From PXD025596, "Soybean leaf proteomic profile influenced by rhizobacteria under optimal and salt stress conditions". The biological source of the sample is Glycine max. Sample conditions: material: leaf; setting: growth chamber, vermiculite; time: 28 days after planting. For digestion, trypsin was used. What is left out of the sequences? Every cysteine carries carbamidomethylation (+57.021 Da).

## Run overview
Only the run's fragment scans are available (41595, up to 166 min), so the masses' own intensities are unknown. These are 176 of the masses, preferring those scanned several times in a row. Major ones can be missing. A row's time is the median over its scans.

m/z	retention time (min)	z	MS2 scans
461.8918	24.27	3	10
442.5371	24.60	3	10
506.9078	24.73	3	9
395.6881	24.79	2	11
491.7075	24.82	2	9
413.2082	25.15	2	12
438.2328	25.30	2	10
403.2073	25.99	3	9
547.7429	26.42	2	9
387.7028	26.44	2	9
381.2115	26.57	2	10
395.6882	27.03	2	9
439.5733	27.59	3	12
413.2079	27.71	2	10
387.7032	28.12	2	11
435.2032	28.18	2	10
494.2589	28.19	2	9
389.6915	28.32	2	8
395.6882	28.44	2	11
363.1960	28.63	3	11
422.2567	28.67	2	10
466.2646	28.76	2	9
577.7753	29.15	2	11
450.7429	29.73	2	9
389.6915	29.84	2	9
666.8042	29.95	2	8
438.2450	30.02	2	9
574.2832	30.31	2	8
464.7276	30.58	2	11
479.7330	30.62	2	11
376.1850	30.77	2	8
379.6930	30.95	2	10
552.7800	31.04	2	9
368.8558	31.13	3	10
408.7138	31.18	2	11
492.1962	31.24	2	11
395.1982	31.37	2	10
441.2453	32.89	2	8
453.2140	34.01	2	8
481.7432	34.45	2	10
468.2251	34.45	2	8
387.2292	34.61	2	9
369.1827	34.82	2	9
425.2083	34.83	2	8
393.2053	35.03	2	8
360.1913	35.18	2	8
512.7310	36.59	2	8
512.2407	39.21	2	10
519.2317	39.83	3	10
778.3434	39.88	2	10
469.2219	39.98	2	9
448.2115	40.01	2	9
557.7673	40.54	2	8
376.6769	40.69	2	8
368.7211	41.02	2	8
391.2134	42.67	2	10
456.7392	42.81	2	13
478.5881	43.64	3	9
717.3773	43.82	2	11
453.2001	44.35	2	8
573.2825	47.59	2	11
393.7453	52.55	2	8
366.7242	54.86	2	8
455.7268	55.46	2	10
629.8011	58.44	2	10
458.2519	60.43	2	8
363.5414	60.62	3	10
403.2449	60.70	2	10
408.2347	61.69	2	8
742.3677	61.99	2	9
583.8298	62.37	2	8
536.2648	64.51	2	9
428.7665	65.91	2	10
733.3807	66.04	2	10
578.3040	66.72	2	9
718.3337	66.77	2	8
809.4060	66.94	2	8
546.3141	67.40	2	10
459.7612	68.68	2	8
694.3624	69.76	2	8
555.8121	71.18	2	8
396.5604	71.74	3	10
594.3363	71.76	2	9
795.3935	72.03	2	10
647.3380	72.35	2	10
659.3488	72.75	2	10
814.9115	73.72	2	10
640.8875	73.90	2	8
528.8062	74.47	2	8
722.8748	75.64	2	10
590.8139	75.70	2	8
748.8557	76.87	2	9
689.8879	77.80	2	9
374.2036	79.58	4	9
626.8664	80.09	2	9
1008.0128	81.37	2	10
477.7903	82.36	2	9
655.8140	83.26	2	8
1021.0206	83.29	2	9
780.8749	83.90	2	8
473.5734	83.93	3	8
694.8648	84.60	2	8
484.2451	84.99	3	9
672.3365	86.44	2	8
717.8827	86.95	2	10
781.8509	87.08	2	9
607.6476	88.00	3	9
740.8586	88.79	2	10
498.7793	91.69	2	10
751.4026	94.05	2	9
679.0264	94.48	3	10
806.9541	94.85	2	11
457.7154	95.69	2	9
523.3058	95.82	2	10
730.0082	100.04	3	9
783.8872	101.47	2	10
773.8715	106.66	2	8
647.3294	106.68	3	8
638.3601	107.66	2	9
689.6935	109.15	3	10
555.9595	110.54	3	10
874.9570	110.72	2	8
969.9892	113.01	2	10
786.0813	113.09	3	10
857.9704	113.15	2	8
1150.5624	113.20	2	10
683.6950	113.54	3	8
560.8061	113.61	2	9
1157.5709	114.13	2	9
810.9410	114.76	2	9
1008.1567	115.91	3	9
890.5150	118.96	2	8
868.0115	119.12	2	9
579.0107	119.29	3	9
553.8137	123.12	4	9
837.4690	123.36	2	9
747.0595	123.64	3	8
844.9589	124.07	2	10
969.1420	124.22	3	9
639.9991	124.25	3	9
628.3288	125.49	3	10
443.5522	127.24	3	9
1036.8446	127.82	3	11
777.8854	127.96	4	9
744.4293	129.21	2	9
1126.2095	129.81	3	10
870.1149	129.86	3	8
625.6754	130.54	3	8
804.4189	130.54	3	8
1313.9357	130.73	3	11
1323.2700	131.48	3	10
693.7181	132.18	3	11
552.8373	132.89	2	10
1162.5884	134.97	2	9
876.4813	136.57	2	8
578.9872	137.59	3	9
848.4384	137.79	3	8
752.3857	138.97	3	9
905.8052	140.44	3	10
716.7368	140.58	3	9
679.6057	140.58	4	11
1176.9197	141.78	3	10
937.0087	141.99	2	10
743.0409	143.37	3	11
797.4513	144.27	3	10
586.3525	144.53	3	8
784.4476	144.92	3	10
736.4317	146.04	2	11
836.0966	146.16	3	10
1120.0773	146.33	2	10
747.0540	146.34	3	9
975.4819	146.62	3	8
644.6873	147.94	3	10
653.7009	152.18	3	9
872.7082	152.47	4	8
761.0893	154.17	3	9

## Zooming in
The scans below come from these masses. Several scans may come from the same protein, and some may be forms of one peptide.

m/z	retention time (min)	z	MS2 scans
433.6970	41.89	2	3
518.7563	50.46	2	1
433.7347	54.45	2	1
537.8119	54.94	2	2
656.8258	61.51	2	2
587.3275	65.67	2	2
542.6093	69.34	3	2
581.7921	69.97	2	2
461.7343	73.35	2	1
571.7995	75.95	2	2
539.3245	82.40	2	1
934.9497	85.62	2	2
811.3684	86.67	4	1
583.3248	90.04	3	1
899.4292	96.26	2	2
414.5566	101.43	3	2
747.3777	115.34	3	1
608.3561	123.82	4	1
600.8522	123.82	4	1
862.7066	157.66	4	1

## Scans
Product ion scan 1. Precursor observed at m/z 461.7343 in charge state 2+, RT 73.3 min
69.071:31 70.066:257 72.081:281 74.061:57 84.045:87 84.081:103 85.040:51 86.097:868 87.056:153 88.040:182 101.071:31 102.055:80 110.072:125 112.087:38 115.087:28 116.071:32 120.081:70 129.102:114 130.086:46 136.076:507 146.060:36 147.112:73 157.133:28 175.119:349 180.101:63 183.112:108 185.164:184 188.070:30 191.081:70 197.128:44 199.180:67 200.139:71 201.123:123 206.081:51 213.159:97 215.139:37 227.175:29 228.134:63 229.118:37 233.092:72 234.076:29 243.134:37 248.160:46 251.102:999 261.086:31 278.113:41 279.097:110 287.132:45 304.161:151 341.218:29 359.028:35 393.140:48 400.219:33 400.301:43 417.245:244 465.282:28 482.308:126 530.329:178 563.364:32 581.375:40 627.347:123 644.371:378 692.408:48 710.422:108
Fragment annotation: Imm-E-H2O (84.045), Imm-L/I (86.097), Imm-N (87.056), a1 (88.040), Imm-E (102.055), Imm-R-NH3 (112.087), Imm-Y (136.076), y1 (175.119), LL-CO internal (199.180), NL-CO internal (200.139), LE-CO internal (215.139), LL internal (227.175), NL internal (228.134), LE internal (243.134), a2 (251.102), b2-H2O (261.086), YN internal (278.113), b2 (279.097), y2-NH3 (287.132), y2 (304.161), NLL internal (341.218), b3 (393.140), y3-NH3 (400.219), y3 (417.245), y4 (530.329), y5-NH3 (627.347), y5 (644.371)
Best hit: DYNLLER
Estimated confidence: confident
Protein: UspA domain-containing protein (LOC100785706, I1MN16)

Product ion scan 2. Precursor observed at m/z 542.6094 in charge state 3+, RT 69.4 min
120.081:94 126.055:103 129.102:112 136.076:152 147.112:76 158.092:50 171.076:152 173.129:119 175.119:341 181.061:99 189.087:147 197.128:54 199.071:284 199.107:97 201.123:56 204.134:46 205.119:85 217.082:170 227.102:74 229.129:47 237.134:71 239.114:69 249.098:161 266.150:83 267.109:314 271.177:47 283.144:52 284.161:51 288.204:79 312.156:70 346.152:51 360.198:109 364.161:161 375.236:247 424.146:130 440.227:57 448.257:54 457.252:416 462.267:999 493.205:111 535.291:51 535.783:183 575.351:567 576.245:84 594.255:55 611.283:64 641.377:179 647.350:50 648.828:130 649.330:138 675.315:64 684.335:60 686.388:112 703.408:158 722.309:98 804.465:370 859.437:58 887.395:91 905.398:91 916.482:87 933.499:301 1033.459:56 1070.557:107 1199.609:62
Fragment annotation: y1-NH3 (158.092), SL-CO internal (173.129), y1 (175.119), a2 (189.087), b2-H2O (199.071), PE-CO internal (199.107), SL internal (201.123), b2 (217.082), PE internal (227.102), EH-CO internal (239.114), EH-H2O internal (249.098), EH internal (267.109), y2-NH3 (271.177), y2 (288.204), b3-H2O (312.156), PEH-H2O internal (346.152), PEH internal (364.161), y3 (375.236), y4 (462.267), PEHE internal (493.205), y9++ (535.783), y5 (575.351), PEHET internal (594.255), y11++ (648.828), y11++ isotope (649.330), b6-H2O (675.315), y6-NH3 (686.388), y6 (703.408), PEHETQ internal (722.309), y7 (804.465), b8-H2O (905.398), y8-NH3 (916.482), y8 (933.499), b9-H2O (1033.459), y9 (1070.557), y10 (1199.609)
Best hit: ESLPEHETQLSSIR
Estimated confidence: confident
Protein: UspA domain-containing protein (LOC100785706, I1MN16)

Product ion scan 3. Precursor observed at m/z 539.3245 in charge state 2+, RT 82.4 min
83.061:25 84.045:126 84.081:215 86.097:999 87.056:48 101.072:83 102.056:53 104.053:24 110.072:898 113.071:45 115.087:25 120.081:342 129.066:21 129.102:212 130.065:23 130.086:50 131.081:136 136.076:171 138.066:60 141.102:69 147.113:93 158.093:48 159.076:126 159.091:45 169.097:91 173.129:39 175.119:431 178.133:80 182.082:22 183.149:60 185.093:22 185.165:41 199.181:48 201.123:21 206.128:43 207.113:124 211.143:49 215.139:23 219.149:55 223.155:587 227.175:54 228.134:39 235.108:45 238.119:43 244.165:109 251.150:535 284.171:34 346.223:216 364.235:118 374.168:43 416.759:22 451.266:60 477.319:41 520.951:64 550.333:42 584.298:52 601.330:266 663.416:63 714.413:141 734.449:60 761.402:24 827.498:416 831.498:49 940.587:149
Fragment annotation: Imm-L/I (86.097), Imm-H (110.072), y1-NH3 (158.093), y1 (175.119), LP-CO internal (183.149), LL-CO internal (199.181), LP internal (211.143), IT internal (215.139), a2 (223.155), LL internal (227.175), b2 (251.150), b3-H2O (346.223), b3 (364.235), y3-NH3 (374.168), b4 (477.319), y5-NH3 (584.298), y5 (601.330), y6 (714.413), y7 (827.498), y8 (940.587)
Best hit: HLLLPITDR
Estimated confidence: confident
Protein: UspA domain-containing protein (LOC100785706, I1MN16)

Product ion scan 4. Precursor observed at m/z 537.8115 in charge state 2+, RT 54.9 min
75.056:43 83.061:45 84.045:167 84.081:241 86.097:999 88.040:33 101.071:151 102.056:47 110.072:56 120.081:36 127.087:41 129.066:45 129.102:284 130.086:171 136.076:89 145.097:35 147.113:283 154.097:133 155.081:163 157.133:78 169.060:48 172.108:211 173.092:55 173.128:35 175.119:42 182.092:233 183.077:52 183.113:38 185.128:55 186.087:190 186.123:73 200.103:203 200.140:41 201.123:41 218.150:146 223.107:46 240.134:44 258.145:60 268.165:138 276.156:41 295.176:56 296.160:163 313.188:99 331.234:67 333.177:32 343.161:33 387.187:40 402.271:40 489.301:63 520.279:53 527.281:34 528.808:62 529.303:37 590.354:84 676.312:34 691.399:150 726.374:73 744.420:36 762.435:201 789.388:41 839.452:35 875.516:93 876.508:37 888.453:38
Fragment annotation: Imm-Q-NH3 (84.045), Imm-K-NH3 (84.081), Imm-L/I (86.097), a1 (101.071), y1-H2O (129.102), y1-NH3 (130.086), AT-CO internal (145.097), y1 (147.113), AT-H2O internal (155.081), AI-CO internal (157.133), a2 (172.108), AT internal (173.092), b2-H2O (182.092), b2-NH3 (183.077), AI internal (185.128), b2 (200.103), y2-H2O (200.140), y2-NH3 (201.123), y2 (218.150), b3-H2O (295.176), b3-NH3 (296.160), b3 (313.188), y3 (331.234), y4 (402.271), y5 (489.301), prec-H2O++ (528.808), prec-NH3++ (529.303), y6 (590.354), y7 (691.399), b8-H2O (726.374), y8-H2O (744.420), y8 (762.435), y9 (875.516)
Best hit: QAIATTSALAK
Estimated confidence: confident
Protein: UspA domain-containing protein (LOC100785706, I1MN16)

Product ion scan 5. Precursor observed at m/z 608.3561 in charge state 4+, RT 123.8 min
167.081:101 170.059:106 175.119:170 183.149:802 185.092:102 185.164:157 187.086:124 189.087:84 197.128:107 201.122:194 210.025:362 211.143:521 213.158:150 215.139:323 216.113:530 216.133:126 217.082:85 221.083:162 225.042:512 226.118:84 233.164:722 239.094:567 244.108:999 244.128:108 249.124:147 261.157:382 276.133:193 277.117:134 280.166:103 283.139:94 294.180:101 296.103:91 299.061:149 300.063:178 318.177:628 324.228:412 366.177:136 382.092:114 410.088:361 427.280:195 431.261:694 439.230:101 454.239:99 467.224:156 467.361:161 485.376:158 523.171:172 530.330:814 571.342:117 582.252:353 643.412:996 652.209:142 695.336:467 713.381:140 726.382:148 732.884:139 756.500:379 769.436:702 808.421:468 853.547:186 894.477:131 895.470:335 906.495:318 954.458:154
Fragment annotation: a2 (189.087), y4++ (216.133), b2 (217.082), y2-NH3 (244.128), y2 (261.157), y3 (318.177), IPL internal (324.228), LHD internal (366.177), y8++ (427.280), y4 (431.261), b8-H2O++ (439.230), b4 (467.224), y5 (530.330), b5 (582.252), y6 (643.412), b6 (695.336), b14++ (732.884), y7 (756.500), b7 (808.421), y8 (853.547)
Best hit: SELHDLLSKPSLSGIPLLVLGNK
Estimated confidence: confident
Protein: Uncharacterized protein (LOC100776101, C6TG08)

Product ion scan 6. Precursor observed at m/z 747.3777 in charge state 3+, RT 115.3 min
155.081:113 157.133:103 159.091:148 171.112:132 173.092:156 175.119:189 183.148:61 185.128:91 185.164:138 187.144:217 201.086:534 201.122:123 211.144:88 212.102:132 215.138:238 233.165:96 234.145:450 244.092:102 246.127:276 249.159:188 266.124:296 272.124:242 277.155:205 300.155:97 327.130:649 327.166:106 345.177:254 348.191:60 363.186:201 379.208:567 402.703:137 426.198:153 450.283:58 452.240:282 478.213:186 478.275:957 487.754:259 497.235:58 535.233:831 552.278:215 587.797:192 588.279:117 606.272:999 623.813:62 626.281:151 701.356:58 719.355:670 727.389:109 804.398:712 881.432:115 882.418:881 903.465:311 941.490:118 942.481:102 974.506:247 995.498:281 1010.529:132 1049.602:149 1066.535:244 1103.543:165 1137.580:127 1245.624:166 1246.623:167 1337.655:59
Fragment annotation: AL-CO internal (157.133), VA internal (171.112), y3-H2O++ (173.092), AL internal (185.128), AE internal (201.086), PN internal (212.102), y2 (234.145), AGD internal (244.092), LY-CO internal (249.159), b3 (266.124), AEA internal (272.124), LY internal (277.155), VAE internal (300.155), PND internal (327.130), y3-H2O (345.177), ALY internal (348.191), y3 (363.186), b4 (379.208), b8++ (402.703), VPND internal (426.198), a5 (450.283), b9++ (452.240), y4 (478.213), b5 (478.275), b10++ (487.754), PNDVA internal (497.235), y5 (535.233), b11++ (552.278), b12++ (587.797), y6 (606.272), PNDVAE internal (626.281), y7 (719.355), b8 (804.398), y8 (882.418), b9 (903.465), b10 (974.506), y9 (995.498), y10 (1066.535), b11 (1103.543), y11 (1137.580), b13 (1245.624), b13 isotope (1246.623), y13 (1337.655)
Best hit: GAHLVPNDVAEAALYLAGDESK
Estimated confidence: confident
Protein: Uncharacterized protein (LOC100794412, C6TC47)

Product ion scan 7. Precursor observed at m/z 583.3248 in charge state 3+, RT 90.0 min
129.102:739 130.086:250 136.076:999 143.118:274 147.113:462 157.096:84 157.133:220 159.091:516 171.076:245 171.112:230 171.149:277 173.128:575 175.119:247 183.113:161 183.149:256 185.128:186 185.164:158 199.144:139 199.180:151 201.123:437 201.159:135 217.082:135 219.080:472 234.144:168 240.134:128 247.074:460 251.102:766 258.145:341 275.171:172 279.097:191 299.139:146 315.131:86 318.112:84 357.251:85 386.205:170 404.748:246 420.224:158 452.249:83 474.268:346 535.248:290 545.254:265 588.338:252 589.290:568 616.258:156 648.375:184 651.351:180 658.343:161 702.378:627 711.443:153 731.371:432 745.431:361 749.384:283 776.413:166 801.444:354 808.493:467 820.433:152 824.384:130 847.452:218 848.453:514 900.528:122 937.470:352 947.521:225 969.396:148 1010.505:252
Fragment annotation: y1-H2O (129.102), y1-NH3 (130.086), Imm-Y (136.076), y1 (147.113), y2-NH3 (258.145), y2 (275.171), DAQ internal (315.131), y3-NH3 (386.205), b4 (420.224), y4 (474.268), b5 (535.248), y5 (589.290), y6 (702.378), b7-H2O (731.371), b7 (749.384), y7 (801.444), b8 (848.453), b9 (947.521)
Best hit: KYGADITVVVIDAQQK
Estimated confidence: confident
Protein: UspA domain-containing protein (LOC100785706, I1MN16)

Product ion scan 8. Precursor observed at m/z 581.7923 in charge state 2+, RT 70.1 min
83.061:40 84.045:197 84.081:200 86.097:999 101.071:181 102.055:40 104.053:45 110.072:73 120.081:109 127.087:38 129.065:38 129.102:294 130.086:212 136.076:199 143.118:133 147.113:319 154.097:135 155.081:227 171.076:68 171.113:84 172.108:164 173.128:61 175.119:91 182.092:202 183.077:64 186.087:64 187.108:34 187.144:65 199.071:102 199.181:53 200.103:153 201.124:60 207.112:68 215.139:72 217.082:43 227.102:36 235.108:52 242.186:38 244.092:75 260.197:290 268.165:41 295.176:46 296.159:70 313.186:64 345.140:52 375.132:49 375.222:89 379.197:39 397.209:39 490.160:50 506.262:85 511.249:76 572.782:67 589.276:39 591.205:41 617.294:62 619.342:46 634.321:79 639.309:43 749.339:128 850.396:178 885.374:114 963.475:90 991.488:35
Fragment annotation: Imm-Q-NH3 (84.045), Imm-K-NH3 (84.081), Imm-L/I (86.097), a1 (101.071), Imm-M (104.053), y1-H2O (129.102), y1-NH3 (130.086), y1 (147.113), a2 (172.108), b2-H2O (182.092), b2-NH3 (183.077), LT-CO internal (187.144), TD-H2O internal (199.071), b2 (200.103), LT internal (215.139), TD internal (217.082), y2-H2O (242.186), DQ internal (244.092), y2 (260.197), b3-H2O (295.176), b3-NH3 (296.159), b3 (313.186), TDQ internal (345.140), DQM internal (375.132), y3 (375.222), b4-NH3 (397.209), DQMD internal (490.160), y4 (506.262), b5-H2O (511.249), prec-H2O++ (572.782), y5-NH3 (617.294), y5 (634.321), b6-H2O (639.309), y7 (850.396), b8-H2O (885.374), y8 (963.475)
Best hit: QALTDQMDLK
Estimated confidence: confident
Protein: Uncharacterized protein (LOC100776101, C6TG08)

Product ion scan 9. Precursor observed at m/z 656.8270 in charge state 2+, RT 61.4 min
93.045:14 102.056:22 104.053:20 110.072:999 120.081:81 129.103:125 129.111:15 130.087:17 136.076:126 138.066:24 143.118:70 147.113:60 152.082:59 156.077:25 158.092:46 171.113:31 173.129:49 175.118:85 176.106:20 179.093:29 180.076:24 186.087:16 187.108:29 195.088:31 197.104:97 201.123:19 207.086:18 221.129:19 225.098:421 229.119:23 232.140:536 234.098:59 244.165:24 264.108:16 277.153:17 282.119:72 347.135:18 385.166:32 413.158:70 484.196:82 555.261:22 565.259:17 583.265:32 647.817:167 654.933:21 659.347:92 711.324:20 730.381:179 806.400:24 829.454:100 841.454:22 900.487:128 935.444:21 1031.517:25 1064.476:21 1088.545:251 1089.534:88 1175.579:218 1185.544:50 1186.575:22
Fragment annotation: Imm-M (104.053), Imm-H (110.072), AV-CO internal (143.118), y1-NH3 (158.092), AV internal (171.113), y1 (175.118), a2 (197.104), b2-H2O (207.086), b2 (225.098), y2 (232.140), b3-H2O (264.108), b3 (282.119), SGMA internal (347.135), a4 (385.166), b4 (413.158), b5 (484.196), b6-H2O (565.259), b6 (583.265), prec-H2O++ (647.817), y7 (659.347), b8 (711.324), y8 (730.381), b9-H2O (806.400), y9 (829.454), y10 (900.487), y12 (1088.545), y13 (1175.579)
Best hit: HSGMAVAGLAADGR
Estimated confidence: confident
Protein: Proteasome subunit alpha type-3 (C6TMD6)

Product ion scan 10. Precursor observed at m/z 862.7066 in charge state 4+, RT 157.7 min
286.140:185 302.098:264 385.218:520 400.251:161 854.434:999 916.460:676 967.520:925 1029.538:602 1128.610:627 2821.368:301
Fragment annotation: b3 (286.140), ADD internal (302.098), y3 (385.218), b9 (854.434), y8 (916.460), b10 (967.520), y9 (1029.538), y10 (1128.610)
Best hit: LGDGNKPTAIIGDVADDLNLDLVVISMEAIHTK
Estimated confidence: possible
Protein: UspA domain-containing protein (LOC100785706, I1MN16), if the peptide is right

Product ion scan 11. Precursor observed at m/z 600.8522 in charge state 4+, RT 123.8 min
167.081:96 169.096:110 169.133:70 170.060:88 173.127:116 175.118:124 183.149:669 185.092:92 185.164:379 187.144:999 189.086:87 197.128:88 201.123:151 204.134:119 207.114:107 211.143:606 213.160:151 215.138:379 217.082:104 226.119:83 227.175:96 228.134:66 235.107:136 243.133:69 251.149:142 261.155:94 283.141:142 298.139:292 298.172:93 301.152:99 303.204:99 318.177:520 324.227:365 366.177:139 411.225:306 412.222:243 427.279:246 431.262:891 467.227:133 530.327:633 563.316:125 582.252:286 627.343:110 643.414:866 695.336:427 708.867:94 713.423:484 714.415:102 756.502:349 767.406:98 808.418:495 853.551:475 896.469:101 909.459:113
Fragment annotation: PS-H2O internal (167.081), LS-CO internal (173.127), IP-CO internal (183.149), PS internal (185.092), LV-CO internal (185.164), a2 (189.086), LS internal (201.123), IP internal (211.143), LV internal (213.160), EL-CO internal (215.138), b2 (217.082), LL internal (227.175), LGG internal (228.134), EL internal (243.133), LH internal (251.149), y2 (261.155), y3-NH3 (301.152), y3 (318.177), IPL internal (324.227), LHD internal (366.177), PSLGG internal (412.222), y8++ (427.279), y4 (431.262), b4 (467.227), y5 (530.327), b5 (582.252), y6 (643.414), b6 (695.336), y7 (756.502), b7 (808.418), y8 (853.551)
Best hit: SELHDLLSKPSLGGIPLLVLGNK
Estimated confidence: confident
Protein: a variant or close relative of Uncharacterized protein (LOC100776101, C6TG08)

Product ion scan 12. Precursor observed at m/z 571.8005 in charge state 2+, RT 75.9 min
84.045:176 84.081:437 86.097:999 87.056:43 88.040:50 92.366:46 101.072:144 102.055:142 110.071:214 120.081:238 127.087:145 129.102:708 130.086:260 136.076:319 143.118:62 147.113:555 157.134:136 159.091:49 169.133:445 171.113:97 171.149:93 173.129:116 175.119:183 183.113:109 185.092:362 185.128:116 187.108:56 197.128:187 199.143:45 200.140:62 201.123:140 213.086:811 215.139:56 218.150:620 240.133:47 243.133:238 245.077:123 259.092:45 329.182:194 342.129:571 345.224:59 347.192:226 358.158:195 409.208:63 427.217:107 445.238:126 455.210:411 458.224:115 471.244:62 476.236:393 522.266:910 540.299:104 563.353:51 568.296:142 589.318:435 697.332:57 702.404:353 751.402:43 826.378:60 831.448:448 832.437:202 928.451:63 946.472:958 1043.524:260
Fragment annotation: Imm-E-H2O (84.045), Imm-K-NH3 (84.081), Imm-L/I (86.097), Imm-D (88.040), Imm-E (102.055), y1-H2O (129.102), y1-NH3 (130.086), y1 (147.113), a2 (169.133), PD-CO internal (185.092), b2 (197.128), y2-H2O (200.140), y2-NH3 (201.123), PD internal (213.086), EL-CO internal (215.139), y2 (218.150), EL internal (243.133), DE internal (245.077), EE internal (259.092), y3-H2O (329.182), PDE internal (342.129), y3 (347.192), DEL internal (358.158), PDEL internal (455.210), y4-H2O (458.224), DELL internal (471.244), y4 (476.236), y9++ (522.266), PDELL internal (568.296), y5 (589.318), y6 (702.404), y7 (831.448), y8 (946.472), y9 (1043.524)
Best hit: VPDELLEEAK
Estimated confidence: confident
Protein: Proteasome subunit alpha type-3 (C6TMD6)

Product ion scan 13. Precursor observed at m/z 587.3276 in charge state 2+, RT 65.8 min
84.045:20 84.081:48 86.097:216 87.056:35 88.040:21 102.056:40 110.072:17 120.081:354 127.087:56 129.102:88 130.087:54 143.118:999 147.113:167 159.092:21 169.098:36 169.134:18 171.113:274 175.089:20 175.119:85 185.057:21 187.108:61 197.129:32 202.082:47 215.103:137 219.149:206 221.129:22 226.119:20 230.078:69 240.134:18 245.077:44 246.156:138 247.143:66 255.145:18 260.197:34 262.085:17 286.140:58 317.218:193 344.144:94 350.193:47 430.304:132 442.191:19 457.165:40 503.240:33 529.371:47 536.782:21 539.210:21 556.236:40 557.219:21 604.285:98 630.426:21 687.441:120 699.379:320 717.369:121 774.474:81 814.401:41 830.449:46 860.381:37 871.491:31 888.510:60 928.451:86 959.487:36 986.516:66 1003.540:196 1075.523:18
Fragment annotation: Imm-K-NH3 (84.081), Imm-L/I (86.097), Imm-N (87.056), Imm-D (88.040), y1-H2O (129.102), y1-NH3 (130.087), a2 (143.118), y1 (147.113), b2 (171.113), VD-CO internal (187.108), NS internal (202.082), VD internal (215.103), DN internal (230.078), y2 (260.197), b3 (286.140), y3 (317.218), y4 (430.304), y5 (529.371), y7 (687.441), y8 (774.474), y9-NH3 (871.491), y9 (888.510), y10-NH3 (986.516), y10 (1003.540)
Best hit: AVDNSGTVIGIK
Estimated confidence: confident
Protein: Proteasome subunit alpha type-3 (C6TMD6)

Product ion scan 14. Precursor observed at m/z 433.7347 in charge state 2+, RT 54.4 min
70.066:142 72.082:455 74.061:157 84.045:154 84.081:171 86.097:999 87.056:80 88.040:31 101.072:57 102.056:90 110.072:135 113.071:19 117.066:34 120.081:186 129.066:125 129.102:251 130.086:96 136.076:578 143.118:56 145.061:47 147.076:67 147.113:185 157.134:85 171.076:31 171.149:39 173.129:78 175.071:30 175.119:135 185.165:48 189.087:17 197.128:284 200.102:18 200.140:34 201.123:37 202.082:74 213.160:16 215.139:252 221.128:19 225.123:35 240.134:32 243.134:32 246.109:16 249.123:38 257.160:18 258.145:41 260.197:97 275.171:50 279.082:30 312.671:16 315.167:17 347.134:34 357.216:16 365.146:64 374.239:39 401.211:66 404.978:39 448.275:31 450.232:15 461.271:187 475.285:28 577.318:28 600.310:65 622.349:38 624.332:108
Fragment annotation: Imm-E-H2O (84.045), Imm-K-NH3 (84.081), Imm-L/I (86.097), Imm-N (87.056), a1 (102.056), y1-H2O (129.102), y1-NH3 (130.086), Imm-Y (136.076), y1 (147.113), SN internal (202.082), a2 (215.139), b2-H2O (225.123), b2 (243.134), y2 (260.197), y5++ (312.671), SNL internal (315.167), YSN-H2O internal (347.134), y3-NH3 (357.216), YSN internal (365.146), y3 (374.239), y4 (461.271), y5 (624.332)
Best hit: EIYSNLK
Estimated confidence: confident
Protein: Uncharacterized protein (LOC100794412, C6TC47)

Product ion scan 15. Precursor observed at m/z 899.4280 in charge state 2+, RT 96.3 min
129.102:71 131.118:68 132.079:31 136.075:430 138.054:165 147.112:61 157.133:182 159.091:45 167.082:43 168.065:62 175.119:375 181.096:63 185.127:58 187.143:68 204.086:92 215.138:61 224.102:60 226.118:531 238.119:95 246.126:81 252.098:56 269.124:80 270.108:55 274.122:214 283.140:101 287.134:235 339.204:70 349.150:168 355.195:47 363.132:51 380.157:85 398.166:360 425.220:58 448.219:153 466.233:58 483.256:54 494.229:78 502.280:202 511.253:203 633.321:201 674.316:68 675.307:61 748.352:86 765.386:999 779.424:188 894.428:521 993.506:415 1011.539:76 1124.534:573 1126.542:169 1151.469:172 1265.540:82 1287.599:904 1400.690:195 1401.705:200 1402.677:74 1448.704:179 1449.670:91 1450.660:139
Fragment annotation: Imm-Y (136.075), y1 (175.119), PQ internal (226.118), b3-H2O (252.098), b3 (270.108), GPQ internal (283.140), PQL internal (339.204), b4-H2O (380.157), b4 (398.166), y3 (425.220), a5 (483.256), b5-NH3 (494.229), b5 (511.253), b6 (674.316), y7-NH3 (748.352), y7 (765.386), y8 (894.428), y9 (993.506), y10 (1124.534), y11 (1287.599), y12 (1400.690), y12 isotope (1401.705)
Best hit: DGPQLYMVEPSGVSYR
Estimated confidence: confident
Protein: Proteasome subunit alpha type-3 (C6TMD6)

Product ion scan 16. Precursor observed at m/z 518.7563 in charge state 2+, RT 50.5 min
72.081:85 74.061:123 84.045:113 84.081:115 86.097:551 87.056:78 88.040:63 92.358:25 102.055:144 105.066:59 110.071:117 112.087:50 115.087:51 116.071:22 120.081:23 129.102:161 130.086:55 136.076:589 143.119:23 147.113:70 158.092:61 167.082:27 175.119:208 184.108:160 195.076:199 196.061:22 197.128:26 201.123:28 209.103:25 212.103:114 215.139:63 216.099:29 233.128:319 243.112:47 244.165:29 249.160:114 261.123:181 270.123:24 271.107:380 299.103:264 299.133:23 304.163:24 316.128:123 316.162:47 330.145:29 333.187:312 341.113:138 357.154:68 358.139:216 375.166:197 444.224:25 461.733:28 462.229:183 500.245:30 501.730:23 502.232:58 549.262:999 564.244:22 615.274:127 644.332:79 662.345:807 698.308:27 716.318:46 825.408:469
Fragment annotation: Imm-T (74.061), Imm-E-H2O (84.045), Imm-L/I (86.097), a1 (87.056), Imm-E (102.055), Imm-R-NH3 (112.087), Imm-Y (136.076), y1-NH3 (158.092), y1 (175.119), a2 (184.108), b2-NH3 (195.076), LS internal (201.123), b2 (212.103), PY-CO internal (233.128), PY internal (261.123), y3-NH3 (316.162), y3 (333.187), b3-H2O (357.154), b3-NH3 (358.139), b3 (375.166), y4-H2O (444.224), y8++ (461.733), y4 (462.229), y5 (549.262), y6-H2O (644.332), y6 (662.345), y7 (825.408)
Best hit: NPYLSEGTR
Estimated confidence: confident
Protein: UspA domain-containing protein (LOC100785706, I1MN16)

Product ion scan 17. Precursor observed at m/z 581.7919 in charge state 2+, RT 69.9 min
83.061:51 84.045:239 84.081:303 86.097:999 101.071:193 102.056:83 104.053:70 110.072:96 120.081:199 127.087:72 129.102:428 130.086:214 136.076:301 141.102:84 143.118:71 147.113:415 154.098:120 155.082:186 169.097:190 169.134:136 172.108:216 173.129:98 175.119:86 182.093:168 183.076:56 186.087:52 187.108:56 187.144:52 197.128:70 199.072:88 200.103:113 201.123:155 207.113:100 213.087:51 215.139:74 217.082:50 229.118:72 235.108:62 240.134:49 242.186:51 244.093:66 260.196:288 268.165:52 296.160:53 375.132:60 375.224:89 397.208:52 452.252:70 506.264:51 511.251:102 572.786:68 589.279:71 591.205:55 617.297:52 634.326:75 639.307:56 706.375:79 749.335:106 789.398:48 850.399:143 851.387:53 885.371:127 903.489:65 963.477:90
The same precursor as scan 8 and at about the same time. Recurring here: scan 8's b2, y1, y2, y3, y4, y5, y7 and y8.
Fragment annotation: Imm-Q-NH3 (84.045), Imm-K-NH3 (84.081), Imm-L/I (86.097), a1 (101.071), Imm-M (104.053), y1-H2O (129.102), y1-NH3 (130.086), y1 (147.113), a2 (172.108), b2-H2O (182.093), b2-NH3 (183.076), LT-CO internal (187.144), LT-H2O internal (197.128), TD-H2O internal (199.072), b2 (200.103), DL-CO internal (201.123), LT internal (215.139), TD internal (217.082), DL internal (229.118), y2-H2O (242.186), DQ internal (244.093), y2 (260.196), b3-NH3 (296.160), DQM internal (375.132), y3 (375.224), b4-NH3 (397.208), y4 (506.264), b5-H2O (511.251), prec-H2O++ (572.786), y5-NH3 (617.297), y5 (634.326), b6-H2O (639.307), y7 (850.399), b8-H2O (885.371), y8 (963.477)
Best hit: QALTDQMDLK
Estimated confidence: confident
Protein: Uncharacterized protein (LOC100776101, C6TG08)

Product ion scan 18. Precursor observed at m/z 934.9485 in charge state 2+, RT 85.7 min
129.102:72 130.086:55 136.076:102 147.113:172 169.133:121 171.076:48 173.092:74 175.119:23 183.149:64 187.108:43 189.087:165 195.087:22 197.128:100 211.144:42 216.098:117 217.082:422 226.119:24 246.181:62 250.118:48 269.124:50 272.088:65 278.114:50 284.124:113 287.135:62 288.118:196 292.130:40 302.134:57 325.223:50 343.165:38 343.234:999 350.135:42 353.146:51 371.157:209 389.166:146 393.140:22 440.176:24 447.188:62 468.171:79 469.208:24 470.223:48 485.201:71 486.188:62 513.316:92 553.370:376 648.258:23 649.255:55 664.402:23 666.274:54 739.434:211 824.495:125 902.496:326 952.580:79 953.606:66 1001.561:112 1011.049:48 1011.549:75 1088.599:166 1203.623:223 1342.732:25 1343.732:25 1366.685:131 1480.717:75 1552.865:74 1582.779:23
Fragment annotation: y1-H2O (129.102), y1-NH3 (130.086), Imm-Y (136.076), y1 (147.113), PV-CO internal (169.133), AT internal (173.092), PI-CO internal (183.149), SV internal (187.108), a2 (189.087), PV internal (197.128), PI internal (211.144), TN internal (216.098), b2 (217.082), y2 (246.181), NY-CO internal (250.118), ATN-H2O internal (269.124), NY internal (278.114), GEP internal (284.124), ATN internal (287.135), b3 (288.118), EAT internal (302.134), y3-H2O (325.223), y3 (343.234), YGE internal (350.135), b4-H2O (371.157), b4 (389.166), NYD internal (393.140), YGEP internal (447.188), b5-H2O (485.201), y5 (553.370), b6-H2O (648.258), y6-H2O (664.402), b6 (666.274), y7 (739.434), y8 (902.496), y9 (1001.561), y10 (1088.599), y11 (1203.623), y12 (1366.685), y13 (1480.717)
Best hit: SEATNYDSVYGEPIPVK
Estimated confidence: confident
Protein: Proteasome subunit alpha type-3 (C6TMD6)

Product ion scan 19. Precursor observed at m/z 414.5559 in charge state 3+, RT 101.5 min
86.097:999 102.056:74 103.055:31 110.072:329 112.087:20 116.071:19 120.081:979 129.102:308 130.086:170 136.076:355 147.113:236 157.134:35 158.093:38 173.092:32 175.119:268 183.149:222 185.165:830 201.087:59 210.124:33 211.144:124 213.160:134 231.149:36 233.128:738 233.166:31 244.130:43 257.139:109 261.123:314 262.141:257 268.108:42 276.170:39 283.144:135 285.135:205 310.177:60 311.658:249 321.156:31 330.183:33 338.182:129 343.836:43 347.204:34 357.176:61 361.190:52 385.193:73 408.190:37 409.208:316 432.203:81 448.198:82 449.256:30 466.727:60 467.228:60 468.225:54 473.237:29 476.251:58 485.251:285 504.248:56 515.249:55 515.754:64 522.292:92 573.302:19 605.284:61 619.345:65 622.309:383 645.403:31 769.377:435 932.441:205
Fragment annotation: Imm-L/I (86.097), Imm-H (110.072), Imm-R-NH3 (112.087), Imm-F (120.081), Imm-Y (136.076), y1-NH3 (158.093), y1 (175.119), LP-CO internal (183.149), a2 (185.165), LP internal (211.144), b2 (213.160), PY-CO internal (233.128), FH-CO internal (257.139), PY internal (261.123), FH internal (285.135), y4++ (311.658), y2-NH3 (321.156), y2 (338.182), y7+++ (343.836), y5++ (385.193), PYF internal (408.190), FHF internal (432.203), YFH internal (448.198), y6++ (466.727), y6++ isotope (467.228), y3-NH3 (468.225), y3 (485.251), y7++ (515.249), y7++ isotope (515.754), y4-NH3 (605.284), y4 (622.309), y5 (769.377), y6 (932.441)
Best hit: VLPYFHFYR
Estimated confidence: probable
Protein: Thioredoxin domain-containing protein (LOC100787640, I1KJV9)

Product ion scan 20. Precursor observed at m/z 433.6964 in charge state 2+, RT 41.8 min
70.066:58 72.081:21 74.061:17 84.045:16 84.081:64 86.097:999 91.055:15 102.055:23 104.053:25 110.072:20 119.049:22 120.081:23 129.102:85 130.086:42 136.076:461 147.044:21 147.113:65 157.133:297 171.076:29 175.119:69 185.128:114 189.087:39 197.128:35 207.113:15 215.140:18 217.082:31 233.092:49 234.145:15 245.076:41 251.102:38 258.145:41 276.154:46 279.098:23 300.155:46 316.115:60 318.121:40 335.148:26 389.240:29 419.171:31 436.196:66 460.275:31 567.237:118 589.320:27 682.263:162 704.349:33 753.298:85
Fragment annotation: Imm-T (74.061), Imm-L/I (86.097), Imm-M (104.053), a2 (157.133), y1 (175.119), b2 (185.128), b3 (300.155), y2-NH3 (318.121), y2 (335.148), y3-NH3 (419.171), y3 (436.196), y4 (567.237), y5 (682.263), y6 (753.298)
Best hit: LADMTCR
Estimated confidence: confident
Protein: Proteasome subunit alpha type-3 (C6TMD6)

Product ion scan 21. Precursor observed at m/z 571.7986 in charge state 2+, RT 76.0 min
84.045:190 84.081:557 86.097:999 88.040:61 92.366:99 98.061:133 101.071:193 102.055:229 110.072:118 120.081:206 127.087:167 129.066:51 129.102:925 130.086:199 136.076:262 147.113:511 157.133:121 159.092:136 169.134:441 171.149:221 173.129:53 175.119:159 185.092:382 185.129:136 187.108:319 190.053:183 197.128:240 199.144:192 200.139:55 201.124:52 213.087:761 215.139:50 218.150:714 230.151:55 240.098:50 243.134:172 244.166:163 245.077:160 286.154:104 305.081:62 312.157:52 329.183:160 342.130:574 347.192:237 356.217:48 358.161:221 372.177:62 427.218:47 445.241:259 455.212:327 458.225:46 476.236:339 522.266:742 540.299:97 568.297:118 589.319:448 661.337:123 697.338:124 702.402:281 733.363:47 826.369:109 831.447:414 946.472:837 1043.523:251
Same precursor as scan 12 and at about the same time. Recurring here: scan 12's y3, y4, y5, y6, y7, y8, y9 and y9++.
Fragment annotation: Imm-E-H2O (84.045), Imm-K-NH3 (84.081), Imm-L/I (86.097), Imm-D (88.040), Imm-E (102.055), y1-H2O (129.102), y1-NH3 (130.086), y1 (147.113), a2 (169.134), PD-CO internal (185.092), b2 (197.128), y2-H2O (200.139), y2-NH3 (201.124), PD internal (213.087), EL-CO internal (215.139), y2 (218.150), EL internal (243.134), DE internal (245.077), y5-H2O++ (286.154), b3 (312.157), y3-H2O (329.183), PDE internal (342.130), y3 (347.192), ELL internal (356.217), DEL internal (358.161), LEE internal (372.177), PDEL internal (455.212), y4-H2O (458.225), y4 (476.236), y9++ (522.266), PDELL internal (568.297), y5 (589.319), PDELLE internal (697.338), y6 (702.402), y7 (831.447), y8 (946.472), y9 (1043.523)
Best hit: VPDELLEEAK
Estimated confidence: confident
Protein: Proteasome subunit alpha type-3 (C6TMD6)

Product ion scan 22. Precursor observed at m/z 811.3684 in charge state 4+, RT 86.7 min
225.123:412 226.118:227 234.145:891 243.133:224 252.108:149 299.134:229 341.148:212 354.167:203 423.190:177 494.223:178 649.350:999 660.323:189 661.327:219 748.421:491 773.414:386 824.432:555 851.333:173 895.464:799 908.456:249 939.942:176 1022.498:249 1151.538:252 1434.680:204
Fragment annotation: b2-H2O (225.123), y2 (234.145), b2 (243.133), b3-H2O (354.167), y6 (649.350), y7 (748.421), y8 (908.456), y9 (1022.498), y10 (1151.538)
Best hit: ELESASYVHCDVTKEEDVENCVNTTVSK
Estimated confidence: probable
Protein: Uncharacterized protein (LOC100794412, C6TC47)

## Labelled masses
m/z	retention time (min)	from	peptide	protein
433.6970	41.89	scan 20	LADMTCR	Proteasome subunit alpha type-3 (C6TMD6)
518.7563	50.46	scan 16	NPYLSEGTR	UspA domain-containing protein (I1MN16)
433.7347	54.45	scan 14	EIYSNLK	Uncharacterized protein (C6TC47)
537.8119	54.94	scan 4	QAIATTSALAK	UspA domain-containing protein (I1MN16)
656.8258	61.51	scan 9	HSGMAVAGLAADGR	Proteasome subunit alpha type-3 (C6TMD6)
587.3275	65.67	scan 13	AVDNSGTVIGIK	Proteasome subunit alpha type-3 (C6TMD6)
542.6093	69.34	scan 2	ESLPEHETQLSSIR	UspA domain-containing protein (I1MN16)
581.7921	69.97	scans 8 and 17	QALTDQMDLK	Uncharacterized protein (C6TG08)
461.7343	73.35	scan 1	DYNLLER	UspA domain-containing protein (I1MN16)
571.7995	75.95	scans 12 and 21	VPDELLEEAK	Proteasome subunit alpha type-3 (C6TMD6)
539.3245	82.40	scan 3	HLLLPITDR	UspA domain-containing protein (I1MN16)
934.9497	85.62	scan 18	SEATNYDSVYGEPIPVK	Proteasome subunit alpha type-3 (C6TMD6)
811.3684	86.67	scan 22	ELESASYVHCDVTKEEDVENCVNTTVSK	Uncharacterized protein (C6TC47)
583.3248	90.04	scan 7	KYGADITVVVIDAQQK	UspA domain-containing protein (I1MN16)
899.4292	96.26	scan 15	DGPQLYMVEPSGVSYR	Proteasome subunit alpha type-3 (C6TMD6)
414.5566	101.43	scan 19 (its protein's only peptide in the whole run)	VLPYFHFYR	Thioredoxin domain-containing protein (I1KJV9) (rests on one peptide)
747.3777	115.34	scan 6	GAHLVPNDVAEAALYLAGDESK	Uncharacterized protein (C6TC47)
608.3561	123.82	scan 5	SELHDLLSKPSLSGIPLLVLGNK	Uncharacterized protein (C6TG08)
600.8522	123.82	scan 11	SELHDLLSKPSLGGIPLLVLGNK	a variant or close relative of Uncharacterized protein (C6TG08)
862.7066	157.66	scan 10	LGDGNKPTAIIGDVADDLNLDLVVISMEAIHTK (uncertain)	UspA domain-containing protein (I1MN16), if the peptide is right

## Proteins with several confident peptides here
- Scans 1, 2, 3, 4, 7 and 16: 6 peptides of UspA domain-containing protein (LOC100785706, I1MN16). These scans cover residues 86-144 and 154-160 of its 213 residues. Scan 10 may belong here too.
- Scans 5, 8, 11 and 17: 3 peptides of Uncharacterized protein (LOC100776101, C6TG08) or of its close relatives.
- Scans 6, 14 and 22: 3 peptides of Uncharacterized protein (LOC100794412, C6TC47). These scans cover residues 59-86 and 214-242 of its 269 residues.
- Scans 9, 12, 13, 15, 18, 20 and 21: 6 peptides of Proteasome subunit alpha type-3 (C6TMD6). These scans cover residues 30-41, 73-86, 94-110, 144-159, 181-187 and 227-236 of its 249 residues.